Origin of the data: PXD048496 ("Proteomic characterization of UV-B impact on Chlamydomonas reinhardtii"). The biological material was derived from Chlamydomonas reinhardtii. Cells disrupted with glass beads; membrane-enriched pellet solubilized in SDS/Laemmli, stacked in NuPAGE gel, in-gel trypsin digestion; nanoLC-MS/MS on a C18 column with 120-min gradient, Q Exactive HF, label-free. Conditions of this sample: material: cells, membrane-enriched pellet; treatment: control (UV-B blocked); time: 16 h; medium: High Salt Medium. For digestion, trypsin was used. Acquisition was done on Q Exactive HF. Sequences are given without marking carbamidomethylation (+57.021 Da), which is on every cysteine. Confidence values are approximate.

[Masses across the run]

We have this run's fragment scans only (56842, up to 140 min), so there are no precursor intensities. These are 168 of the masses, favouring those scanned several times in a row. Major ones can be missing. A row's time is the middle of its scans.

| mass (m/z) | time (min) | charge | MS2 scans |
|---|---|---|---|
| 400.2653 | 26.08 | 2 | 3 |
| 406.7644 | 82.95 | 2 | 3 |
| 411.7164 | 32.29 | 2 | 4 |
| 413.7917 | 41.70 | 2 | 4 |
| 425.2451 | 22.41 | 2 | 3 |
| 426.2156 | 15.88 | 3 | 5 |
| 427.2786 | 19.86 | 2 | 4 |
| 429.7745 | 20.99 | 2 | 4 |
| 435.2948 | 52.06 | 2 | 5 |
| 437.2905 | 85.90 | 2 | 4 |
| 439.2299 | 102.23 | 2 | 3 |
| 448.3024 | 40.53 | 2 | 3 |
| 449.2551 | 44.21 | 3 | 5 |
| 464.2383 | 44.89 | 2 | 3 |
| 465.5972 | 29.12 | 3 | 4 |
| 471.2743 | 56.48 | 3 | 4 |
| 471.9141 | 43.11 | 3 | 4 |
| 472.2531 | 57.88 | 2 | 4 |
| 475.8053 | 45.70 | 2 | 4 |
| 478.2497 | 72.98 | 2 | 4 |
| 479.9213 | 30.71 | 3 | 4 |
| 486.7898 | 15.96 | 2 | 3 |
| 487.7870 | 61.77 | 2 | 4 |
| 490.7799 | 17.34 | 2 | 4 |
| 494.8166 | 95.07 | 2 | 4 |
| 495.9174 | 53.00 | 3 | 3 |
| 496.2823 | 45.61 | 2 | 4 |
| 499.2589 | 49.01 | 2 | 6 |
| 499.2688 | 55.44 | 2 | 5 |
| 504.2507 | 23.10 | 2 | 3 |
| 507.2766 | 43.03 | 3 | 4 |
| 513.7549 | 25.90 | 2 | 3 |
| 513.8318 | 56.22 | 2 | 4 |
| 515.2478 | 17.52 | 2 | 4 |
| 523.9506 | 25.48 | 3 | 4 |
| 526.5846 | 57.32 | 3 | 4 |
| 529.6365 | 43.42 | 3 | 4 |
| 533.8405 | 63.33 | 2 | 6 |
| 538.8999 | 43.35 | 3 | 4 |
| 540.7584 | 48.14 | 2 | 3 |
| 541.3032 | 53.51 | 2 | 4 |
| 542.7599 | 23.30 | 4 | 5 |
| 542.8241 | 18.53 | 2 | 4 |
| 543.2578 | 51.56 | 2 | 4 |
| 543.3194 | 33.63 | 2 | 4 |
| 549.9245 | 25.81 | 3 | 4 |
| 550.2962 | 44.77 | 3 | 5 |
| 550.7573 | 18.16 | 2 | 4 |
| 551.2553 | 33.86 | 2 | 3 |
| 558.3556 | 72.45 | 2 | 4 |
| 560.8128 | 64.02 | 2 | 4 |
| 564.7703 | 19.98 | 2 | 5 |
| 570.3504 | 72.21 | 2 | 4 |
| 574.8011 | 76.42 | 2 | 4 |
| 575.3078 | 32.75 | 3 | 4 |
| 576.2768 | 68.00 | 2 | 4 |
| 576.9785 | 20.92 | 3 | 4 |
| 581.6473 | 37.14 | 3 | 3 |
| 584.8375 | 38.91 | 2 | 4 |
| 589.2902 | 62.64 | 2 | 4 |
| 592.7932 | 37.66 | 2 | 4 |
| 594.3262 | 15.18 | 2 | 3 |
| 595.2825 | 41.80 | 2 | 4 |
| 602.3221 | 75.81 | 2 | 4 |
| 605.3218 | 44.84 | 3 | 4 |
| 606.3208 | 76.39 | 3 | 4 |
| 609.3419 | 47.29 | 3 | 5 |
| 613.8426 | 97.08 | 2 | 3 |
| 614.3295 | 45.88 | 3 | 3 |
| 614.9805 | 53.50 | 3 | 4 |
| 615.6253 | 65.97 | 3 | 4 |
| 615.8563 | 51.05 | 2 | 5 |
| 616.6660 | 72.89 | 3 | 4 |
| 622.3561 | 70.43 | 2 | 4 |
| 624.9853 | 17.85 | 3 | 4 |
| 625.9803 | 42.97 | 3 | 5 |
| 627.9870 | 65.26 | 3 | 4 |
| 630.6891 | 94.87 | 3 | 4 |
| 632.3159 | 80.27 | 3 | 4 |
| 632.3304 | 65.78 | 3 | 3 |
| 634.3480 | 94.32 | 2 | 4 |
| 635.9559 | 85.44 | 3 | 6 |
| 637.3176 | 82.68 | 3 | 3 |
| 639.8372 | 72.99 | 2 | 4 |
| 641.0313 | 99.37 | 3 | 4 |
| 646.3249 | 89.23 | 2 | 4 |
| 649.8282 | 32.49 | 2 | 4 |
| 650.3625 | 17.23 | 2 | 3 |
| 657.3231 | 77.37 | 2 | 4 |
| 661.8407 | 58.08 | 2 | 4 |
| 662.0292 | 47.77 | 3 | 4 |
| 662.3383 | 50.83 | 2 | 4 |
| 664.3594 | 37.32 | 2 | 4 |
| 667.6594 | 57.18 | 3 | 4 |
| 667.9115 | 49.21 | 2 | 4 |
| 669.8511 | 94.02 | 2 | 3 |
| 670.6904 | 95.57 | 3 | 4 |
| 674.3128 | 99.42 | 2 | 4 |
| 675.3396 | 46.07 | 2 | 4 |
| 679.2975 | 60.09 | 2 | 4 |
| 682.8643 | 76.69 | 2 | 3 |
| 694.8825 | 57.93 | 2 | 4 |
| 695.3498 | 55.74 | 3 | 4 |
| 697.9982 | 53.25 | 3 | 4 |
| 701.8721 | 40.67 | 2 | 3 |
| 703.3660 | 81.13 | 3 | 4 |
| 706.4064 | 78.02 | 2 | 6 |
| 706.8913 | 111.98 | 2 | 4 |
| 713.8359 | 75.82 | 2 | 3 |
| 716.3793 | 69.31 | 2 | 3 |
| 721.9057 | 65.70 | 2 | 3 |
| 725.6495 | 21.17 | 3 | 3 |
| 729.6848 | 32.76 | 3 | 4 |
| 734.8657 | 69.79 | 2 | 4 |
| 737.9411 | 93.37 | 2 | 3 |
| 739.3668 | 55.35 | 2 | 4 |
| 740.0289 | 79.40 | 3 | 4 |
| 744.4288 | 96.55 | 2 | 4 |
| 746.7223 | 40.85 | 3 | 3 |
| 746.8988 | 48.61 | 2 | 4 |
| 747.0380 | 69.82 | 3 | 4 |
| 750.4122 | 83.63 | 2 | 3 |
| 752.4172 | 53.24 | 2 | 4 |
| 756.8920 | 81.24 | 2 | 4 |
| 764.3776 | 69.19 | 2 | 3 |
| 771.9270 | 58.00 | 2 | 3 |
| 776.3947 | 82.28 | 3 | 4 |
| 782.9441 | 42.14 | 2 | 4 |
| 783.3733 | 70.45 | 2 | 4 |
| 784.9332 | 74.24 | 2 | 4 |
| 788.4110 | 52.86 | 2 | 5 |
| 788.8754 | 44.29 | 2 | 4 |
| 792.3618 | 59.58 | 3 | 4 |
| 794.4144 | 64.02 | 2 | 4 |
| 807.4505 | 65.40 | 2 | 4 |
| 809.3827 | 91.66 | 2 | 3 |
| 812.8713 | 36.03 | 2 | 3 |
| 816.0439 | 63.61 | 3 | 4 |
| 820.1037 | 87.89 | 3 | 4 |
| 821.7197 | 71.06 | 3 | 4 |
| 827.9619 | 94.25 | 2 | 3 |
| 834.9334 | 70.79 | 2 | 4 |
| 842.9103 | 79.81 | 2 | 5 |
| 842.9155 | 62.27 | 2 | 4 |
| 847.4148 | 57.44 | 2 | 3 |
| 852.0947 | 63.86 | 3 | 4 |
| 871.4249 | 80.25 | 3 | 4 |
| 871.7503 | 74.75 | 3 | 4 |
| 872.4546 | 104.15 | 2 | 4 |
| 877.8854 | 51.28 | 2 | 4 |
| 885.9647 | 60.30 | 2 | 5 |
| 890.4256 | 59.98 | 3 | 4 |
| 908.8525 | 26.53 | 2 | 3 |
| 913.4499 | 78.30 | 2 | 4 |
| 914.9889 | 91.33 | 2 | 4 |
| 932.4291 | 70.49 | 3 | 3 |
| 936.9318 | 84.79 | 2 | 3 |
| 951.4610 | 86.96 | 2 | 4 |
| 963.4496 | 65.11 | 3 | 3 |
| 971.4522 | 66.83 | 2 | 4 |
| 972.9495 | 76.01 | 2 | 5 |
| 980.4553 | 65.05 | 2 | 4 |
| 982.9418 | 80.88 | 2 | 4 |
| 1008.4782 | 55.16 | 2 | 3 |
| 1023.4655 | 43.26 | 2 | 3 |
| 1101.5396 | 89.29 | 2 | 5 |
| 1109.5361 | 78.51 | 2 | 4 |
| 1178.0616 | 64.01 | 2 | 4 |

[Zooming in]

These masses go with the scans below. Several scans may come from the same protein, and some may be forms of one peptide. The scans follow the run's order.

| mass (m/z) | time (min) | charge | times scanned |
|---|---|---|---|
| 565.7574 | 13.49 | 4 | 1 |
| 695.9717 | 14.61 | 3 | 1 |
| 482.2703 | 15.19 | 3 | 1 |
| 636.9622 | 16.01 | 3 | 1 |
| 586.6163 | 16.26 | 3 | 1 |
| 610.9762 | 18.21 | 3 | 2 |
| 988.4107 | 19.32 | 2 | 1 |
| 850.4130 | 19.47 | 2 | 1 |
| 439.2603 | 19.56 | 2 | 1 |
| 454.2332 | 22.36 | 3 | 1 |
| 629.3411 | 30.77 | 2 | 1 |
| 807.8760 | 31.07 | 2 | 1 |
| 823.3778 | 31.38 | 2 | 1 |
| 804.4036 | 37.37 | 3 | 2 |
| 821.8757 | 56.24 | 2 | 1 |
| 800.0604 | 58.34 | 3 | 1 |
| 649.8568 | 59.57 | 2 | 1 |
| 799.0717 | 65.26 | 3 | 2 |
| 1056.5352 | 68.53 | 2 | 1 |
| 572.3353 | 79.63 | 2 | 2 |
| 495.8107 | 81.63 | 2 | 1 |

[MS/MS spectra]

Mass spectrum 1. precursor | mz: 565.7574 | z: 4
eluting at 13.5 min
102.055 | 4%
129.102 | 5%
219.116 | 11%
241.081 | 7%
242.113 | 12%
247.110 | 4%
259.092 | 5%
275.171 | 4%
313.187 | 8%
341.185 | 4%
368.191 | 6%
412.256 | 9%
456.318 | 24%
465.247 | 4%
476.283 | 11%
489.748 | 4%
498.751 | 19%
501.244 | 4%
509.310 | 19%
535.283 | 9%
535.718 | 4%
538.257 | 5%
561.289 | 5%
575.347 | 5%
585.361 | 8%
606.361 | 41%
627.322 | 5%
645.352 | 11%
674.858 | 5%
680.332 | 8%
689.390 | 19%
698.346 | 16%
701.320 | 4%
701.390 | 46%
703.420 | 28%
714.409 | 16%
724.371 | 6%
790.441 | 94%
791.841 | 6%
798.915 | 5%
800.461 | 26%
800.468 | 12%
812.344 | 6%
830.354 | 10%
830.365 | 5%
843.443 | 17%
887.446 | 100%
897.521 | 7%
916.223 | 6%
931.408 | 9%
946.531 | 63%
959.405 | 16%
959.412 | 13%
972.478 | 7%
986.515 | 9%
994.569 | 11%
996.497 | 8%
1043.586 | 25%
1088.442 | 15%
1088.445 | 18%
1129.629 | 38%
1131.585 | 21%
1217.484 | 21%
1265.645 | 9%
Match: RKADDDEEEEAEEEEPVIK - fairly confident, 90%
Source protein: RRM domain-containing protein (CHLRE_06g275100v5, A0A2K3DNK6)
Peak annotations: [(456.318, "y4"), (585.361, "y5 +E"), (714.409, "y6 +E"), (843.443, "y7 +E"), (972.478, "y8 +E"), (701.320, "b6"), (830.365, "b7 +E"), (959.405, "b8 +E"), (1088.445, "b9 +E"), (1217.484, "b10 +E"), (129.102, "y1-H2O"), (812.344, "b7-H2O"), (535.718, "b9-H2O++"), (931.408, "a8"), (102.055, "immonium E")]

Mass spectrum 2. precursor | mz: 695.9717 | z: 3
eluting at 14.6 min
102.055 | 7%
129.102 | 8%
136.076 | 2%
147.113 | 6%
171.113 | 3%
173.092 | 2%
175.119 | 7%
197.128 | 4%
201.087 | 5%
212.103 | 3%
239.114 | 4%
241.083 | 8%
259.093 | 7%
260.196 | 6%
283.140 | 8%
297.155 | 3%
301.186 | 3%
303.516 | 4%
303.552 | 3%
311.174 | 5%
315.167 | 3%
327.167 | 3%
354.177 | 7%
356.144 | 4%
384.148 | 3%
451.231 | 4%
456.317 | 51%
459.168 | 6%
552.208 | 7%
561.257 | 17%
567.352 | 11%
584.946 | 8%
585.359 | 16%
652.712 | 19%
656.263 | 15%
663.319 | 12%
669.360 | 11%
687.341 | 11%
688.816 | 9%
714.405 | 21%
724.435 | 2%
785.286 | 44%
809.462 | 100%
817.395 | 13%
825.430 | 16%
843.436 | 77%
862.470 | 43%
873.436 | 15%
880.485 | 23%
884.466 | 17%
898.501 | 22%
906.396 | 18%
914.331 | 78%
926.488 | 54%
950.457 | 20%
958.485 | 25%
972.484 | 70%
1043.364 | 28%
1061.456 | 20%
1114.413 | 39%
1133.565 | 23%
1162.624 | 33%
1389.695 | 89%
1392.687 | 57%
Match: KADD[Dehydrated]DEEEEAEEEEPVIK - doubtful, 30% or KADDD[Dehydrated]EEEEAEEEEPVIK - doubtful, 30% or KAD[Dehydrated]DDEEEEAEEEEPVIK - doubtful, 15% or KADDDE[Dehydrated]EEEAEEEEPVIK - doubtful, 5% or another sequence or form - doubtful, 20%
Same sequence; the site is what is uncertain.
Source protein: RRM domain-containing protein (CHLRE_06g275100v5, A0A2K3DNK6)
Peak annotations under the best match: [(147.113, "y1 +K"), (260.196, "y2 +I"), (456.317, "y4 +PV"), (585.359, "y5 +E"), (714.405, "y6 +E"), (843.436, "y7 +E"), (972.484, "y8 +E"), (315.167, "b3 +KAD"), (656.263, "b6 +D[Dehydrated]DE"), (785.286, "b7 +E"), (914.331, "b8 +E"), (1043.364, "b9 +E"), (1114.413, "b10 +A"), (129.102, "y1-H2O"), (567.352, "y5-H2O"), (825.430, "y7-H2O"), (297.155, "b3-H2O"), (384.148, "b7-H2O++"), (356.144, "EEP internal"), (459.168, "EEEA internal"), (102.055, "immonium E")]

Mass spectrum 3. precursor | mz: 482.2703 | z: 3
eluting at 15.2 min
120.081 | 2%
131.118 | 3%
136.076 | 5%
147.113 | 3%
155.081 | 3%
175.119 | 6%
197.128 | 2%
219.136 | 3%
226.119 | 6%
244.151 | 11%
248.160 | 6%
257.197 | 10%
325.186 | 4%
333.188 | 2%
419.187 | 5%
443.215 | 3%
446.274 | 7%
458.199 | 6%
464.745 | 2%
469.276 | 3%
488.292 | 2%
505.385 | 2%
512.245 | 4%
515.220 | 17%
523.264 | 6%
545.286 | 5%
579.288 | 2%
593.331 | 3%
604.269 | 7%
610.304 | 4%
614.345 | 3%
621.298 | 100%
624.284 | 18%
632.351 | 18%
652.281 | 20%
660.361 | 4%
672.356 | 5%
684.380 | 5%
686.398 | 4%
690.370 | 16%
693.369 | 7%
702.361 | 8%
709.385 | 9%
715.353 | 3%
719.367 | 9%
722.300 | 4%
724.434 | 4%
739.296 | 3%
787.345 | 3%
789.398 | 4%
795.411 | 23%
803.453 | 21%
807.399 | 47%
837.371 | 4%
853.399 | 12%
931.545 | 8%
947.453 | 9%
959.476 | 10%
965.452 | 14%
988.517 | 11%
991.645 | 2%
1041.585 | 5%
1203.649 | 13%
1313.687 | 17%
Match: LQGSQKIEEAITK - confident, 99%
Source protein: NADH:ubiquinone oxidoreductase 24 kD subunit (CHLRE_10g450400v5, Q6V9B3)
Peak annotations: [(147.113, "y1 +K"), (248.160, "y2 +T"), (690.370, "y6"), (803.453, "y7 +I"), (931.545, "y8 +K"), (1203.649, "y11 +GSQ"), (672.356, "y6-H2O"), (1041.585, "y9-H2O"), (593.331, "y11-H2O++")]

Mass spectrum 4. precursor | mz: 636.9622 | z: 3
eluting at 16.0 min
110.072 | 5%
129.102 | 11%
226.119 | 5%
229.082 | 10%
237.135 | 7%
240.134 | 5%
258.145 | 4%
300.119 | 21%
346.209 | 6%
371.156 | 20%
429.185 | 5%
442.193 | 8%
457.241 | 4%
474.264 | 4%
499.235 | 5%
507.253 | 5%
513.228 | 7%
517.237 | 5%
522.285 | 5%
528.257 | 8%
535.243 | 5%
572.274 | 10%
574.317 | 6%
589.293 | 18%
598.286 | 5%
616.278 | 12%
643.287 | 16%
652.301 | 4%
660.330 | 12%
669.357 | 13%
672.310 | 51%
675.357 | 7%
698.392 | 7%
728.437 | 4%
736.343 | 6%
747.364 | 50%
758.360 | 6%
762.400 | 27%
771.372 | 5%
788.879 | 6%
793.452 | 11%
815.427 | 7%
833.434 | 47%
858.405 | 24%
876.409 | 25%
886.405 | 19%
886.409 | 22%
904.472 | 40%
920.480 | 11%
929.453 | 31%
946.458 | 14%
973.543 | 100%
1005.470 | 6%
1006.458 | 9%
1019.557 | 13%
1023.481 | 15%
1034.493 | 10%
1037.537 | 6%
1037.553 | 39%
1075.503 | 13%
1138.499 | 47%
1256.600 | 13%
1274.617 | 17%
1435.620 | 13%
Match: [Formyl]-SKGYAHVDFESADQAQK - fairly confident, 85% or another sequence or form - doubtful, 15%
Source protein: RRM domain-containing protein (CHLRE_06g275100v5, A0A2K3DNK6)
Peak annotations: [(346.209, "y3 +AQK"), (474.264, "y4 +Q"), (589.293, "y5 +D"), (660.330, "y6 +A"), (747.364, "y7 +S"), (876.409, "y8 +E"), (1023.481, "y9 +F"), (1138.499, "y10 +D"), (535.243, "b5"), (672.310, "b6 +H"), (771.372, "b7 +V"), (886.405, "b8 +D"), (517.237, "b9++ +F"), (1435.620, "b13"), (129.102, "y1-H2O"), (258.145, "y2-NH3"), (457.241, "y4-NH3"), (572.274, "y5-NH3"), (858.405, "y8-H2O"), (1005.470, "y9-H2O"), (1006.458, "y9-NH3"), (226.119, "b2-H2O"), (616.278, "b11-H2O++"), (507.253, "a5"), (429.185, "GYAH internal"), (110.072, "immonium H")]

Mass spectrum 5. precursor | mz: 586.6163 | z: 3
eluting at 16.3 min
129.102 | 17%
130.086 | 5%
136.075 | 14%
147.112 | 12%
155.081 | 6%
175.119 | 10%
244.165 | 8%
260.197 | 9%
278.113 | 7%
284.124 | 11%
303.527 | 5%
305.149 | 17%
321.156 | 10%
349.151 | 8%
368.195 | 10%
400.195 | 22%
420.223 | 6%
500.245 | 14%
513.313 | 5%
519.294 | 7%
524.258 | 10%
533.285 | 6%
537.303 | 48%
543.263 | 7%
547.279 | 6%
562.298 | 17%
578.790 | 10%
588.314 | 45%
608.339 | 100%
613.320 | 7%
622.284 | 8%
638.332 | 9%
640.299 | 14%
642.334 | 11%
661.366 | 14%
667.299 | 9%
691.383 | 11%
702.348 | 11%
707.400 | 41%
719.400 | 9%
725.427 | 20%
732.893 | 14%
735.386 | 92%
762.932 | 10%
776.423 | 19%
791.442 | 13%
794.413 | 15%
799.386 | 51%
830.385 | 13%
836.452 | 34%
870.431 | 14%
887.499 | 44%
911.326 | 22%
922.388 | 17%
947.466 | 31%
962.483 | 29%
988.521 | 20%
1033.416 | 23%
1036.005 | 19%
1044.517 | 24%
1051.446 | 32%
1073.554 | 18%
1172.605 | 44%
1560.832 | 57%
Match: NKAGEYDGSEVAGGYIK - fairly confident, 90%
Source protein: RRM domain-containing protein (CHLRE_06g275100v5, A0A2K3DNK6)
Peak annotations: [(147.112, "y1 +K"), (260.197, "y2 +I"), (537.303, "y5 +GGY"), (608.339, "y6 +A"), (707.400, "y7 +V"), (836.452, "y8 +E"), (500.245, "b5"), (922.388, "b9"), (129.102, "y1-H2O"), (130.086, "y1-NH3"), (962.483, "y10-H2O"), (1033.416, "b10-H2O"), (278.113, "GGY internal"), (349.151, "AGGY internal"), (136.075, "immonium Y")]
Probably mixed in: AGPGDNVGMNIK/2 at m/z 586.79, with y5 562.298, y6 661.366, y9 947.466, y10 1044.517

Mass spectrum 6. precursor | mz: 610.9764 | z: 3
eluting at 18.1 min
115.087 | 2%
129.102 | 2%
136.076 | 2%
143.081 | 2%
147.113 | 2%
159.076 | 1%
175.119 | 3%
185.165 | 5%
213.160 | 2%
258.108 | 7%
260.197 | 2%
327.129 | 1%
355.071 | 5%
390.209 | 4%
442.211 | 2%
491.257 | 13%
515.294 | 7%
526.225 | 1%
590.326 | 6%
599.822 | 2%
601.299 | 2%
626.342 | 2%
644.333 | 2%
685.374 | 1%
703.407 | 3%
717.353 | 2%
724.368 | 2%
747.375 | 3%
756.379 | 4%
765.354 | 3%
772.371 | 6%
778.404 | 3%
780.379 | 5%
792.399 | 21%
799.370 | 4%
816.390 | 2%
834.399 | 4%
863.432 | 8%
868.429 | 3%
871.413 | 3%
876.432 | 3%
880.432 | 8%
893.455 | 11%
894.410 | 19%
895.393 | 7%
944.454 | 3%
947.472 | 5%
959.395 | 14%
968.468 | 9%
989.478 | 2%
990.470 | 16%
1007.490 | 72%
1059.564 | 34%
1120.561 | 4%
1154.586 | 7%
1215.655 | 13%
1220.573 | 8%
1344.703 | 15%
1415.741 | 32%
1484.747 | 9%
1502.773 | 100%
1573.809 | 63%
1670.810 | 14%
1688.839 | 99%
Match: AADASAERPVCLVTGASR - confident, 99%
Source protein: 3-oxoacyl-[acyl-carrier-protein] reductase (CHLRE_03g172000v5, Q84X75)
Peak annotations: [(175.119, "y1 +R"), (390.209, "y4 +GAS"), (491.257, "y5 +T"), (590.326, "y6 +V"), (703.407, "y7 +L"), (863.432, "y8 +C"), (1059.564, "y10 +PV"), (1215.655, "y11 +R"), (1344.703, "y12 +E"), (1415.741, "y13 +A"), (1502.773, "y14 +S"), (1573.809, "y15 +A"), (1688.839, "y16 +D"), (143.081, "b2 +AA"), (258.108, "b3 +D"), (599.822, "y11-NH3++"), (778.404, "y15-H2O++"), (115.087, "a2"), (159.076, "AS internal"), (185.165, "LV-CO internal"), (213.160, "LV internal")]

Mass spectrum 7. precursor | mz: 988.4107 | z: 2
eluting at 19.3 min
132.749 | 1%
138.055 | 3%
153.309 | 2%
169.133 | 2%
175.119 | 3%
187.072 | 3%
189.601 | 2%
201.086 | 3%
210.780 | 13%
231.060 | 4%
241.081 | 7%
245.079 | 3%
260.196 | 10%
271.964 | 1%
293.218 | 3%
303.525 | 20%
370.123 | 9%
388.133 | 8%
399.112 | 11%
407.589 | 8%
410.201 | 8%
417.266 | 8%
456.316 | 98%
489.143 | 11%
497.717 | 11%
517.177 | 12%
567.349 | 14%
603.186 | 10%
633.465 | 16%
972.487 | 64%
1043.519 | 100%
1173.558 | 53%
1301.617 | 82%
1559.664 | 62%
Match: ADDDEEEEAEEEEPVIK - fairly confident, 90%
Source protein: RRM domain-containing protein (CHLRE_06g275100v5, A0A2K3DNK6)
Peak annotations: [(260.196, "y2 +IK"), (456.316, "y4 +PV"), (972.487, "y8"), (1043.519, "y9 +A"), (1301.617, "y11 +EE"), (187.072, "b2 +AD"), (567.349, "y5-H2O"), (399.112, "b4-H2O"), (201.086, "EA internal"), (231.060, "DD internal"), (370.123, "EEE-H2O internal"), (388.133, "EEE internal"), (489.143, "DDEE internal"), (517.177, "EEEE internal")]

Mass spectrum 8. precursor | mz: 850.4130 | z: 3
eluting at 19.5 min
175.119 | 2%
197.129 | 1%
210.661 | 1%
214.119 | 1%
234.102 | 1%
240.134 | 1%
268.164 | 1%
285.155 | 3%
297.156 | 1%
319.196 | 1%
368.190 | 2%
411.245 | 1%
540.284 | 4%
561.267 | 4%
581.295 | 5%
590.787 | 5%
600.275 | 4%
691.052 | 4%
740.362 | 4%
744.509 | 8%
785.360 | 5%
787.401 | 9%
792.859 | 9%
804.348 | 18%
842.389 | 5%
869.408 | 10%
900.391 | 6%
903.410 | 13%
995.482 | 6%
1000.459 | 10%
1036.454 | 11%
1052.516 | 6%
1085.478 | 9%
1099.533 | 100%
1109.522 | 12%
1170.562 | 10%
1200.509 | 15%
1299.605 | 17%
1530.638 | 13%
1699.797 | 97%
Match: VGGGPAAAAGGSAAGGAAGAAPVVGADEGAER - fairly confident, 90%
Source protein: Peptidase S59 domain-containing protein (CHLRE_02g086887v5, A0A2K3E0Z7)
Peak annotations: [(175.119, "y1 +R"), (561.267, "y5"), (804.348, "y8 +GAD"), (903.410, "y9 +V"), (1099.533, "y11 +PV"), (1170.562, "y12 +A"), (214.119, "b3 +VGG"), (368.190, "b5 +GP"), (581.295, "b8 +AAA"), (995.482, "b14"), (1052.516, "b15 +G"), (1109.522, "b16 +G"), (740.362, "y17-H2O++"), (197.129, "PV internal"), (240.134, "PAA internal"), (268.164, "APV internal"), (285.155, "AAAA internal"), (297.156, "GPAA internal")]

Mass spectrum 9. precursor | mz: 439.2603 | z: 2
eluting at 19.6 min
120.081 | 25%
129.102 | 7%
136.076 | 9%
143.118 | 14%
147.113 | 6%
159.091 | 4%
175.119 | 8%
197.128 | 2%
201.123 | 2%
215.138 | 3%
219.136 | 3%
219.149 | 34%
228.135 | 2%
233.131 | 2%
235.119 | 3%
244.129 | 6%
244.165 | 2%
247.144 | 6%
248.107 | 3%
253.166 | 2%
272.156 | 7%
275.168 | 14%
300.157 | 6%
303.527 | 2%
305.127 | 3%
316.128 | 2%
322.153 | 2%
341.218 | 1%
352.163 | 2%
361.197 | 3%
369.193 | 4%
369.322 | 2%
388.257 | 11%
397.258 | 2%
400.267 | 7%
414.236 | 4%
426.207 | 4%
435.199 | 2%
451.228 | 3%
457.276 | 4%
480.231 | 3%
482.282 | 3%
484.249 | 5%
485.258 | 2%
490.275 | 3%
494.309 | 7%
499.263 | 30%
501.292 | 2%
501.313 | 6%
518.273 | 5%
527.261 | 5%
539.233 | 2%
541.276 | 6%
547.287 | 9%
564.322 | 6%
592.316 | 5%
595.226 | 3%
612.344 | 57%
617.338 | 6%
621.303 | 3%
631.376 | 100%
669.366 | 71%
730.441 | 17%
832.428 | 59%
Match: FVSGVLGAK - confident, 99%
Source protein: Major facilitator superfamily (MFS) profile domain-containing protein (CHLRE_16g688850v5, A0A2K3CU49)
Peak annotations: [(147.113, "y1 +K"), (275.168, "y3 +GA"), (388.257, "y4 +L"), (244.165, "y5++ +V"), (631.376, "y7 +SG"), (730.441, "y8 +V"), (247.144, "b2 +FV"), (490.275, "b5 +SGV"), (129.102, "y1-H2O"), (201.123, "y2-NH3"), (219.149, "a2"), (244.129, "VSG internal"), (341.218, "VLGA internal"), (120.081, "immonium F")]

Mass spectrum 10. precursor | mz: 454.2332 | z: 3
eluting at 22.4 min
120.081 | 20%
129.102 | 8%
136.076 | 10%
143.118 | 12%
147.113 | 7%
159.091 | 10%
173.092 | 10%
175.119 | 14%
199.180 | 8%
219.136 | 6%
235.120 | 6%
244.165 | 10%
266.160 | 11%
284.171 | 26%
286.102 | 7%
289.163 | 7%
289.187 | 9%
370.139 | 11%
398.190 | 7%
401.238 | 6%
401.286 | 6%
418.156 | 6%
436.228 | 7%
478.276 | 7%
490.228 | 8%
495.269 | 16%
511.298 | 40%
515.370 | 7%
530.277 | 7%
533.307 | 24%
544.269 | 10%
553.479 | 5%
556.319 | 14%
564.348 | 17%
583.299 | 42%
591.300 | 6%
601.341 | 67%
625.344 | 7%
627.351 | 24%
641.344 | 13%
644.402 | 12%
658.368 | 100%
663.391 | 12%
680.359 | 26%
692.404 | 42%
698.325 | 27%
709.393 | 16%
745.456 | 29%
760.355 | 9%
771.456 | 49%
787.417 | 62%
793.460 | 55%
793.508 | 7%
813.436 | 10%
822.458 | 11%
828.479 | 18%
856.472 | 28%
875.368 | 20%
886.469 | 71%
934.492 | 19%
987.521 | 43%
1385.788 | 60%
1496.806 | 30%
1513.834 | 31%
Match: ATNSTDIFNIHK - confident, 99%
Source protein: NADH:ubiquinone oxidoreductase 24 kD subunit (CHLRE_10g450400v5, Q6V9B3)
Peak annotations: [(147.113, "y1 +K"), (284.171, "y2 +H"), (511.298, "y4 +NI"), (658.368, "y5 +F"), (771.456, "y6 +I"), (886.469, "y7 +D"), (987.521, "y8 +T"), (173.092, "b2 +AT"), (129.102, "y1-H2O"), (266.160, "y2-H2O"), (641.344, "y5-NH3"), (418.156, "NSTD internal"), (490.228, "DIFN internal"), (120.081, "immonium F")]

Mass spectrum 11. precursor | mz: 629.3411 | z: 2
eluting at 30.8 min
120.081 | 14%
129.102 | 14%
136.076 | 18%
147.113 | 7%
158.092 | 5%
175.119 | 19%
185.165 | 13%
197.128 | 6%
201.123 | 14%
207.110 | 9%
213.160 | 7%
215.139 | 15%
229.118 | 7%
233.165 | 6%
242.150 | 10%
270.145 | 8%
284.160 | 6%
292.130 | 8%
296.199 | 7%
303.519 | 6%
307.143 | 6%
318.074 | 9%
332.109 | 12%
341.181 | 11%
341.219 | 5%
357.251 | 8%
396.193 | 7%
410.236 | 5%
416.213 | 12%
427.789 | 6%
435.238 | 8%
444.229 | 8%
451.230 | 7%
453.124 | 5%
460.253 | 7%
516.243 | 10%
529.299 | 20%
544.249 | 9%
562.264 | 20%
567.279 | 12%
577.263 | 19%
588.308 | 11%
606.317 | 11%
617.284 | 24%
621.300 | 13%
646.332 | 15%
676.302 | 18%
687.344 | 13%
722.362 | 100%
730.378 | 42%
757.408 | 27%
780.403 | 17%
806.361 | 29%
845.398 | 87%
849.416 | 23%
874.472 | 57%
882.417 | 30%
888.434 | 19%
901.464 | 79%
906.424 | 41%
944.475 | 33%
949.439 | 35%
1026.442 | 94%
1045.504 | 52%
Match: LVTVDLTPEDR - fairly confident, 90%
Source protein: Uncharacterized protein (CHLRE_14g614400v5, A0A2K3CXG7)
Peak annotations: [(175.119, "y1 +R"), (516.243, "y4 +PED"), (617.284, "y5 +T"), (730.378, "y6 +L"), (845.398, "y7 +D"), (944.475, "y8 +V"), (1045.504, "y9 +T"), (213.160, "b2 +LV"), (158.092, "y1-NH3"), (296.199, "b3-H2O"), (185.165, "a2")]
Probably mixed in: AAVIGDTVGDPLK/2 at m/z 628.35, with y1 147.113, b3 242.150, y3 357.251, y5 529.299, y9 901.464

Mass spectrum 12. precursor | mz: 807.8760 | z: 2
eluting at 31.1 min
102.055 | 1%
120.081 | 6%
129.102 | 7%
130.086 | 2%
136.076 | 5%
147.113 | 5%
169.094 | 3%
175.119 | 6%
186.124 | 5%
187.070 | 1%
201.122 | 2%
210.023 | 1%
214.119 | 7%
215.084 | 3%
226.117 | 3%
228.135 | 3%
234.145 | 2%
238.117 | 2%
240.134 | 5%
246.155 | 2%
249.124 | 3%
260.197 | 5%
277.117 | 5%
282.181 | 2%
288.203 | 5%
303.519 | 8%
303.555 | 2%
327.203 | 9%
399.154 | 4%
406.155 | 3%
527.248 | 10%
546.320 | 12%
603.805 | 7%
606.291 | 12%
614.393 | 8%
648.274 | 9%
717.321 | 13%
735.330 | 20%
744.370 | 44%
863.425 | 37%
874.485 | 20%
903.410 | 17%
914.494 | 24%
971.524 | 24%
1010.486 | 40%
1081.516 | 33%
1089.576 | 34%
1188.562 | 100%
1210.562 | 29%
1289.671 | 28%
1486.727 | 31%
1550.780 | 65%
Match: GAFEEAFKECGEIK - confident, 99%
Source protein: RRM domain-containing protein (CHLRE_06g275100v5, A0A2K3DNK6)
Peak annotations: [(147.113, "y1 +K"), (260.197, "y2 +I"), (606.291, "y5 +CGE"), (735.330, "y6 +E"), (863.425, "y7 +K"), (1010.486, "y8 +F"), (1081.516, "y9 +A"), (1210.562, "y10 +E"), (129.102, "y1-H2O"), (130.086, "y1-NH3"), (717.321, "y6-H2O"), (102.055, "immonium E"), (120.081, "immonium F")]
Probably mixed in: NVLVGCGPGDVAGAVTK/2 at m/z 807.42, with b2 214.119, b3 327.203, y6 546.320, y10 914.494, y13 1188.562

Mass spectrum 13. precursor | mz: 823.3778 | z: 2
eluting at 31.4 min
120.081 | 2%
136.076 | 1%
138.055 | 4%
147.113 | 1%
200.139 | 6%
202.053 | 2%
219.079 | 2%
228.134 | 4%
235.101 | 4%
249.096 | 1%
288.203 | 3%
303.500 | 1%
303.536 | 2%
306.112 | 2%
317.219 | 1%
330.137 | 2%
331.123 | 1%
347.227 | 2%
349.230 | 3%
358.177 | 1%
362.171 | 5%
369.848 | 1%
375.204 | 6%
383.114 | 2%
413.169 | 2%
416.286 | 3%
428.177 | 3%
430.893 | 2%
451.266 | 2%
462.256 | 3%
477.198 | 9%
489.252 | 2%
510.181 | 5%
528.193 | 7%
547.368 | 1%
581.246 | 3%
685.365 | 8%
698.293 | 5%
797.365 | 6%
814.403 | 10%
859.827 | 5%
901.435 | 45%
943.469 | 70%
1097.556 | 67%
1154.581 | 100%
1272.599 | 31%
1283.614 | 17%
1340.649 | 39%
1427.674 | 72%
Match: AM[Oxidation]SGEGPVSEYAYIR - confident, 99%
Source protein: Malate dehydrogenase (CHLRE_10g423250v5, A8ICG9)
Peak annotations: [(288.203, "y2 +IR"), (451.266, "y3 +Y"), (685.365, "y5 +YA"), (814.403, "y6 +E"), (901.435, "y7 +S"), (1097.556, "y9 +PV"), (1154.581, "y10 +G"), (1283.614, "y11 +E"), (1340.649, "y12 +G"), (1427.674, "y13 +S"), (219.079, "b2 +AM[Oxidation]"), (306.112, "b3 +S"), (428.177, "b5-CH4SO"), (331.123, "SGEG internal"), (136.076, "immonium Y")]

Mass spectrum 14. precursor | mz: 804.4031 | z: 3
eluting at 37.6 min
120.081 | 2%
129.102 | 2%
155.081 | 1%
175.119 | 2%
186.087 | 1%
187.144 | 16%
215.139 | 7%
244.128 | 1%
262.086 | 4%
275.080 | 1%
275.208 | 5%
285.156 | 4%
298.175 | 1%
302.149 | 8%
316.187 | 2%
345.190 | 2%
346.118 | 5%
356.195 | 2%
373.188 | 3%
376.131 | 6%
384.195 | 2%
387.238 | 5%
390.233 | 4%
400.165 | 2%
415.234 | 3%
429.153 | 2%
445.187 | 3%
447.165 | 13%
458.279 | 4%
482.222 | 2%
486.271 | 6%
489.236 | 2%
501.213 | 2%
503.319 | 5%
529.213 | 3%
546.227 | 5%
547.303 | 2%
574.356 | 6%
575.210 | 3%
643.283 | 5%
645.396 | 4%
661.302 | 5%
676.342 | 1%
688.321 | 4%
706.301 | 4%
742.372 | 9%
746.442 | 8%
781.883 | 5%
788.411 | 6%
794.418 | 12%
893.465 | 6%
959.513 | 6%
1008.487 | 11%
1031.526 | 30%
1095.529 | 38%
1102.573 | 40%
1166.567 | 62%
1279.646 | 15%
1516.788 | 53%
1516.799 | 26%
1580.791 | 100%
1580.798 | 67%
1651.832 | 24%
Match: TITCNAVAPGFIASDM[Oxidation]TAAIDKK - confident, 99%
Source protein: 3-oxoacyl-[acyl-carrier-protein] reductase (CHLRE_03g172000v5, Q84X75)
Peak annotations: [(275.208, "y2 +KK"), (390.233, "y3 +D"), (503.319, "y4 +I"), (574.356, "y5 +A"), (645.396, "y6 +A"), (746.442, "y7 +T"), (893.465, "y8 +M[Oxidation]"), (1008.487, "y9 +D"), (1095.529, "y10 +S"), (1166.567, "y11 +A"), (1279.646, "y12 +I"), (742.372, "y14++ +GF"), (1580.798, "y15 +P"), (1651.832, "y16 +A"), (215.139, "b2 +TI"), (316.187, "b3 +T"), (661.302, "b6 +CNA"), (129.102, "y1-H2O"), (1102.573, "y11-CH4SO"), (1516.799, "y15-CH4SO"), (781.883, "y15-H2O++"), (298.175, "b3-H2O"), (643.283, "b6-H2O"), (187.144, "a2"), (155.081, "PG internal"), (186.087, "NA internal"), (244.128, "DK internal"), (262.086, "TC internal"), (275.080, "CN internal"), (285.156, "NAV internal"), (302.149, "PGF internal"), (346.118, "CNA internal"), (356.195, "NAVA internal"), (373.188, "APGF internal"), (376.131, "TCN internal"), (415.234, "PGFI internal"), (445.187, "CNAV internal"), (447.165, "TCNA internal"), (486.271, "PGFIA internal"), (120.081, "immonium F")]

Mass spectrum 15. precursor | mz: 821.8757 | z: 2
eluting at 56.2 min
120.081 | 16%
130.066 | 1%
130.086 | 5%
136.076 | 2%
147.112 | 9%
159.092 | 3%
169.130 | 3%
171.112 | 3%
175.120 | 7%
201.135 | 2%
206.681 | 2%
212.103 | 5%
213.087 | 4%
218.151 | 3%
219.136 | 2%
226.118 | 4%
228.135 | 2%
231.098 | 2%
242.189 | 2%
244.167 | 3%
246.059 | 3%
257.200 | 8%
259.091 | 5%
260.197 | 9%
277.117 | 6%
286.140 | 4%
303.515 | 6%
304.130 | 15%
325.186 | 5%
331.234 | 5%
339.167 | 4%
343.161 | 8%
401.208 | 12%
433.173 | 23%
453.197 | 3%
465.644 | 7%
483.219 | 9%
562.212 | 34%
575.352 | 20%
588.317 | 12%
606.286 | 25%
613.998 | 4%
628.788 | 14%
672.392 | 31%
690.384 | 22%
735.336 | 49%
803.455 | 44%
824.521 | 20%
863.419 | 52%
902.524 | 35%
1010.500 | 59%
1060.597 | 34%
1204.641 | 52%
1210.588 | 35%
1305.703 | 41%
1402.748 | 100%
Relative to scan 12, this peptide measures about 28.00 Da heavier. Recurring here: that scan's y1, y2, y5, y6, y7, y8 and y10.
Match: [Formyl]-GAFEEAFKECGEIK - fairly confident, 85% or another sequence or form - doubtful, 15%
Source protein: RRM domain-containing protein (CHLRE_06g275100v5, A0A2K3DNK6)
Peak annotations: [(147.112, "y1 +K"), (260.197, "y2 +I"), (606.286, "y5 +CGE"), (735.336, "y6 +E"), (863.419, "y7 +K"), (1010.500, "y8 +F"), (1210.588, "y10 +EA"), (304.130, "b3 +[Formyl]-GAF"), (433.173, "b4 +E"), (562.212, "b5 +E"), (130.086, "y1-NH3"), (242.189, "y2-H2O"), (120.081, "immonium F")]

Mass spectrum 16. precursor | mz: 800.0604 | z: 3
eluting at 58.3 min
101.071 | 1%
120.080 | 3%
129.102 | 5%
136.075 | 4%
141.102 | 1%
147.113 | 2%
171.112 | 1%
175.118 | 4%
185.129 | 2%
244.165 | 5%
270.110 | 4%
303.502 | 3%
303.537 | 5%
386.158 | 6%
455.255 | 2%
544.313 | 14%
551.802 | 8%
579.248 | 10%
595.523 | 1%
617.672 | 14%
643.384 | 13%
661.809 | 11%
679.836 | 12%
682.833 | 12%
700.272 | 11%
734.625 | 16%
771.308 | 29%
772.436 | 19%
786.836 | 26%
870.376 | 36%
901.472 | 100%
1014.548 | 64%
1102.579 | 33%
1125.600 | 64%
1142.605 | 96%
Match: DAHAAM[Oxidation]SAVADTVQLEEVNALAR - confident, 99%
Source protein: Uncharacterized protein (CHLRE_17g723250v5, A0A2K3CQG3)
Peak annotations: [(175.118, "y1 +R"), (544.313, "y5"), (643.384, "y6 +V"), (772.436, "y7 +E"), (901.472, "y8 +E"), (1014.548, "y9 +L"), (1142.605, "y10 +Q"), (700.272, "b7"), (771.308, "b8 +A"), (386.158, "b8++"), (870.376, "b9 +V"), (579.248, "b12++ +ADT"), (1125.600, "y10-NH3"), (171.112, "AV internal"), (185.129, "AL internal"), (101.071, "immonium Q")]

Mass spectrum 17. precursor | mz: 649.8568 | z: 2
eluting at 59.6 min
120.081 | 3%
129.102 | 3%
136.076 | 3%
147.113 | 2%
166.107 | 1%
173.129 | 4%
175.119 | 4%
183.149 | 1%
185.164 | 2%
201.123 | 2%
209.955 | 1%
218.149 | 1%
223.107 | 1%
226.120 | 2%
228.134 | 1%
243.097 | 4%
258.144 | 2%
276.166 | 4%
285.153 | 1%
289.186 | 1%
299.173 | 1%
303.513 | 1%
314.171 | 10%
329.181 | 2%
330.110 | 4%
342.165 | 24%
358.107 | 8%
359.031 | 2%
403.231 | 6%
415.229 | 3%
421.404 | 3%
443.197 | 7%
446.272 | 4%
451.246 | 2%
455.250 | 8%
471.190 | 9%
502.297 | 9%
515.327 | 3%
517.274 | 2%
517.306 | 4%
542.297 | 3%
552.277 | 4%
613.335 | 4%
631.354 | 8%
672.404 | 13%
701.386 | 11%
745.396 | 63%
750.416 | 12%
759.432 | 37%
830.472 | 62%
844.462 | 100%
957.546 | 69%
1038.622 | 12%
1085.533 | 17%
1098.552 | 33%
Match: [Formyl]-VDVLVNNAGITR - fairly confident, 85% or another sequence or form - doubtful, 15%
Source protein: 3-oxoacyl-[acyl-carrier-protein] reductase (CHLRE_03g172000v5, Q84X75)
Peak annotations: [(175.119, "y1 +R"), (276.166, "y2 +T"), (446.272, "y4 +GI"), (517.306, "y5 +A"), (631.354, "y6 +N"), (745.396, "y7 +N"), (844.462, "y8 +V"), (957.546, "y9 +L"), (243.097, "b2 +[Formyl]-VD"), (342.165, "b3 +V"), (455.250, "b4 +L"), (613.335, "y6-H2O"), (314.171, "a3")]

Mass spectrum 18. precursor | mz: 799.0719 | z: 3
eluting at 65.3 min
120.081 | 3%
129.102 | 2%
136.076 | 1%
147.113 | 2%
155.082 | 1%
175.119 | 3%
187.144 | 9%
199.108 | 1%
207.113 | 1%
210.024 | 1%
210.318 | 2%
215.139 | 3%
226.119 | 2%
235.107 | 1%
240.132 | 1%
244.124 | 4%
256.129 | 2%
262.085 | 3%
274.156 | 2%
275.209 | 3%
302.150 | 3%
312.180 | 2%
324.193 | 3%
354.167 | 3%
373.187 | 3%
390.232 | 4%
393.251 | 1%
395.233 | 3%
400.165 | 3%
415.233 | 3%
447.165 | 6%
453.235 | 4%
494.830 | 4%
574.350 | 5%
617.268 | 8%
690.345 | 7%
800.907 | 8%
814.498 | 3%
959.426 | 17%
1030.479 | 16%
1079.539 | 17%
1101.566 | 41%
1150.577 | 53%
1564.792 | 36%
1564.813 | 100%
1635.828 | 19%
Compared with scan 14, this peptide measures about 15.99 Da lighter. The peaks in common include that scan's b2, y2, y3 and y5. Moved by the same mass: scan 14's y10 to 1079.539, y11 to 1150.577, y15 to 1564.813, y16 to 1635.828.
Match: TITCNAVAPGFIASDMTAAIDKK - fairly confident, 90%
Source protein: 3-oxoacyl-[acyl-carrier-protein] reductase (CHLRE_03g172000v5, Q84X75)
Peak annotations: [(147.113, "y1 +K"), (275.209, "y2 +K"), (390.232, "y3 +D"), (574.350, "y5 +AI"), (1079.539, "y10"), (1150.577, "y11 +A"), (1564.813, "y15"), (1635.828, "y16 +A"), (215.139, "b2 +TI"), (129.102, "y1-H2O"), (187.144, "a2"), (155.082, "PG internal"), (226.119, "APG internal"), (262.085, "TC internal"), (302.150, "PGF internal"), (373.187, "APGF internal"), (415.233, "PGFI internal"), (447.165, "TCNA internal"), (120.081, "immonium F")]

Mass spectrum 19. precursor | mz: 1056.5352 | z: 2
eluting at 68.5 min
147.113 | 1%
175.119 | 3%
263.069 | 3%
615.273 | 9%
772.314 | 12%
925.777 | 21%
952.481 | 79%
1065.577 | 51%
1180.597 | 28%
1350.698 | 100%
Match: LSSGSGSSVAVDLPYFSSPVR - fairly confident, 90%
Source protein: Malate dehydrogenase (CHLRE_10g423250v5, A8ICG9)
Peak annotations: [(175.119, "y1 +R"), (952.481, "y8"), (1065.577, "y9 +L"), (1180.597, "y10 +D"), (1350.698, "y12 +AV")]

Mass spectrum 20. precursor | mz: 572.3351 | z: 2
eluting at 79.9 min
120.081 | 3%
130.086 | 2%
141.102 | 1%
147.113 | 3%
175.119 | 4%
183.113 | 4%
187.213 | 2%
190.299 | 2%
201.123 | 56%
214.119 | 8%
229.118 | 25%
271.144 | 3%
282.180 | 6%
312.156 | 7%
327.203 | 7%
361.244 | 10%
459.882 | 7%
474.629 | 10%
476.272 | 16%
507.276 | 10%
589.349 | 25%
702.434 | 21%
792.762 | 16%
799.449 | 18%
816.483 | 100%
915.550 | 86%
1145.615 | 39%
Match: DIVNILDTIK - confident, 99%
Source protein: NADH:ubiquinone oxidoreductase 24 kD subunit (CHLRE_10g450400v5, Q6V9B3)
Peak annotations: [(147.113, "y1 +K"), (361.244, "y3 +TI"), (476.272, "y4 +D"), (589.349, "y5 +L"), (702.434, "y6 +I"), (816.483, "y7 +N"), (915.550, "y8 +V"), (229.118, "b2 +DI"), (130.086, "y1-NH3"), (799.449, "y7-NH3"), (201.123, "a2"), (214.119, "VN internal"), (327.203, "IVN internal")]

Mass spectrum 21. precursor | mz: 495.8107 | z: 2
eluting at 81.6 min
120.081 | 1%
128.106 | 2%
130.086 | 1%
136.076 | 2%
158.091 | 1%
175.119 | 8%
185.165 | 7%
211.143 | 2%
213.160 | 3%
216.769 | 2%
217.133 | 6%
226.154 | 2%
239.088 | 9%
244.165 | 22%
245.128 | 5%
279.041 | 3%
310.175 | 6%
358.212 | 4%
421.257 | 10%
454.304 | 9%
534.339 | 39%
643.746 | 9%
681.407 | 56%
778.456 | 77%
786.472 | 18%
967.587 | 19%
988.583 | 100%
Match: VIPFLFVR - confident, 99%
Source protein: Sm domain-containing protein (CHLRE_16g662300v5, A8J8R7)
Peak annotations: [(175.119, "y1 +R"), (421.257, "y3 +FV"), (534.339, "y4 +L"), (681.407, "y5 +F"), (778.456, "y6 +P"), (213.160, "b2 +VI"), (158.091, "y1-NH3"), (185.165, "a2"), (211.143, "IP internal"), (217.133, "PF-CO internal"), (245.128, "PF internal"), (358.212, "IPF internal"), (120.081, "immonium F")]

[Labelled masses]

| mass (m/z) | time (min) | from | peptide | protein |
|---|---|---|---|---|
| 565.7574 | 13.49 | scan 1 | RKADDDEEEEAEEEEPVIK | RRM domain-containing protein (A0A2K3DNK6) |
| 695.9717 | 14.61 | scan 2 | KADD[Dehydrated]DEEEEAEEEEPVIK (site uncertain) | RRM domain-containing protein (A0A2K3DNK6) |
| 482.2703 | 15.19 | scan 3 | LQGSQKIEEAITK | NADH:ubiquinone oxidoreductase 24 kD subunit (Q6V9B3) |
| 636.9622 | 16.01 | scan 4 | [Formyl]-SKGYAHVDFESADQAQK | RRM domain-containing protein (A0A2K3DNK6) |
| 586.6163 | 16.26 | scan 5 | NKAGEYDGSEVAGGYIK | RRM domain-containing protein (A0A2K3DNK6) |
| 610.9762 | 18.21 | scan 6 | AADASAERPVCLVTGASR | 3-oxoacyl-[acyl-carrier-protein] reductase (Q84X75) |
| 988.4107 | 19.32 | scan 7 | ADDDEEEEAEEEEPVIK | RRM domain-containing protein (A0A2K3DNK6) |
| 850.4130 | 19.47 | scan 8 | VGGGPAAAAGGSAAGGAAGAAPVVGADEGAER | Peptidase S59 domain-containing protein (A0A2K3E0Z7) |
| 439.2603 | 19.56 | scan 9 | FVSGVLGAK | Major facilitator superfamily (MFS) profile domain-containing protein (A0A2K3CU49) |
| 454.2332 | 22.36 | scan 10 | ATNSTDIFNIHK | NADH:ubiquinone oxidoreductase 24 kD subunit (Q6V9B3) |
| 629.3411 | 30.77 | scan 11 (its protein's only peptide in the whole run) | LVTVDLTPEDR | Uncharacterized protein (A0A2K3CXG7) (rests on one peptide) |
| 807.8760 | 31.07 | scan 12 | GAFEEAFKECGEIK | RRM domain-containing protein (A0A2K3DNK6) |
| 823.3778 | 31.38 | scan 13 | AM[Oxidation]SGEGPVSEYAYIR | Malate dehydrogenase (A8ICG9) |
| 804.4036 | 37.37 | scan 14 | TITCNAVAPGFIASDM[Oxidation]TAAIDKK | 3-oxoacyl-[acyl-carrier-protein] reductase (Q84X75) |
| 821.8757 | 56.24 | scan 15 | [Formyl]-GAFEEAFKECGEIK | RRM domain-containing protein (A0A2K3DNK6) |
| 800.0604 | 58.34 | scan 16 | DAHAAM[Oxidation]SAVADTVQLEEVNALAR | Uncharacterized protein (A0A2K3CQG3) |
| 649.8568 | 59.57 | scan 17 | [Formyl]-VDVLVNNAGITR | 3-oxoacyl-[acyl-carrier-protein] reductase (Q84X75) |
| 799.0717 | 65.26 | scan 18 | TITCNAVAPGFIASDMTAAIDKK | 3-oxoacyl-[acyl-carrier-protein] reductase (Q84X75) |
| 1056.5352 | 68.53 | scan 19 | LSSGSGSSVAVDLPYFSSPVR | Malate dehydrogenase (A8ICG9) |
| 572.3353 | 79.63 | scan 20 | DIVNILDTIK | NADH:ubiquinone oxidoreductase 24 kD subunit (Q6V9B3) |
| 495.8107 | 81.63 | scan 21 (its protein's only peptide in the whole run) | VIPFLFVR | Sm domain-containing protein (A8J8R7) (rests on one peptide) |

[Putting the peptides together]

- Scans 1, 2, 4, 5, 7, 12 and 15: 6 peptides of RRM domain-containing protein (CHLRE_06g275100v5, A0A2K3DNK6). These scans cover residues 205-223, 287-303, 363-376 and 404-420 of its 519 residues.
- Scans 3, 10 and 20: 3 peptides of NADH:ubiquinone oxidoreductase 24 kD subunit (CHLRE_10g450400v5, Q6V9B3). These scans cover residues 41-52, 153-165 and 221-230 of its 282 residues.
- Scans 6, 14, 17 and 18: 3 peptides of 3-oxoacyl-[acyl-carrier-protein] reductase (CHLRE_03g172000v5, Q84X75). These scans cover residues 72-89, 158-169 and 251-273 of its 322 residues.
- Scans 13 and 19: 2 peptides of Malate dehydrogenase (CHLRE_10g423250v5, A8ICG9). These scans cover residues 265-279 and 284-304 of its 353 residues.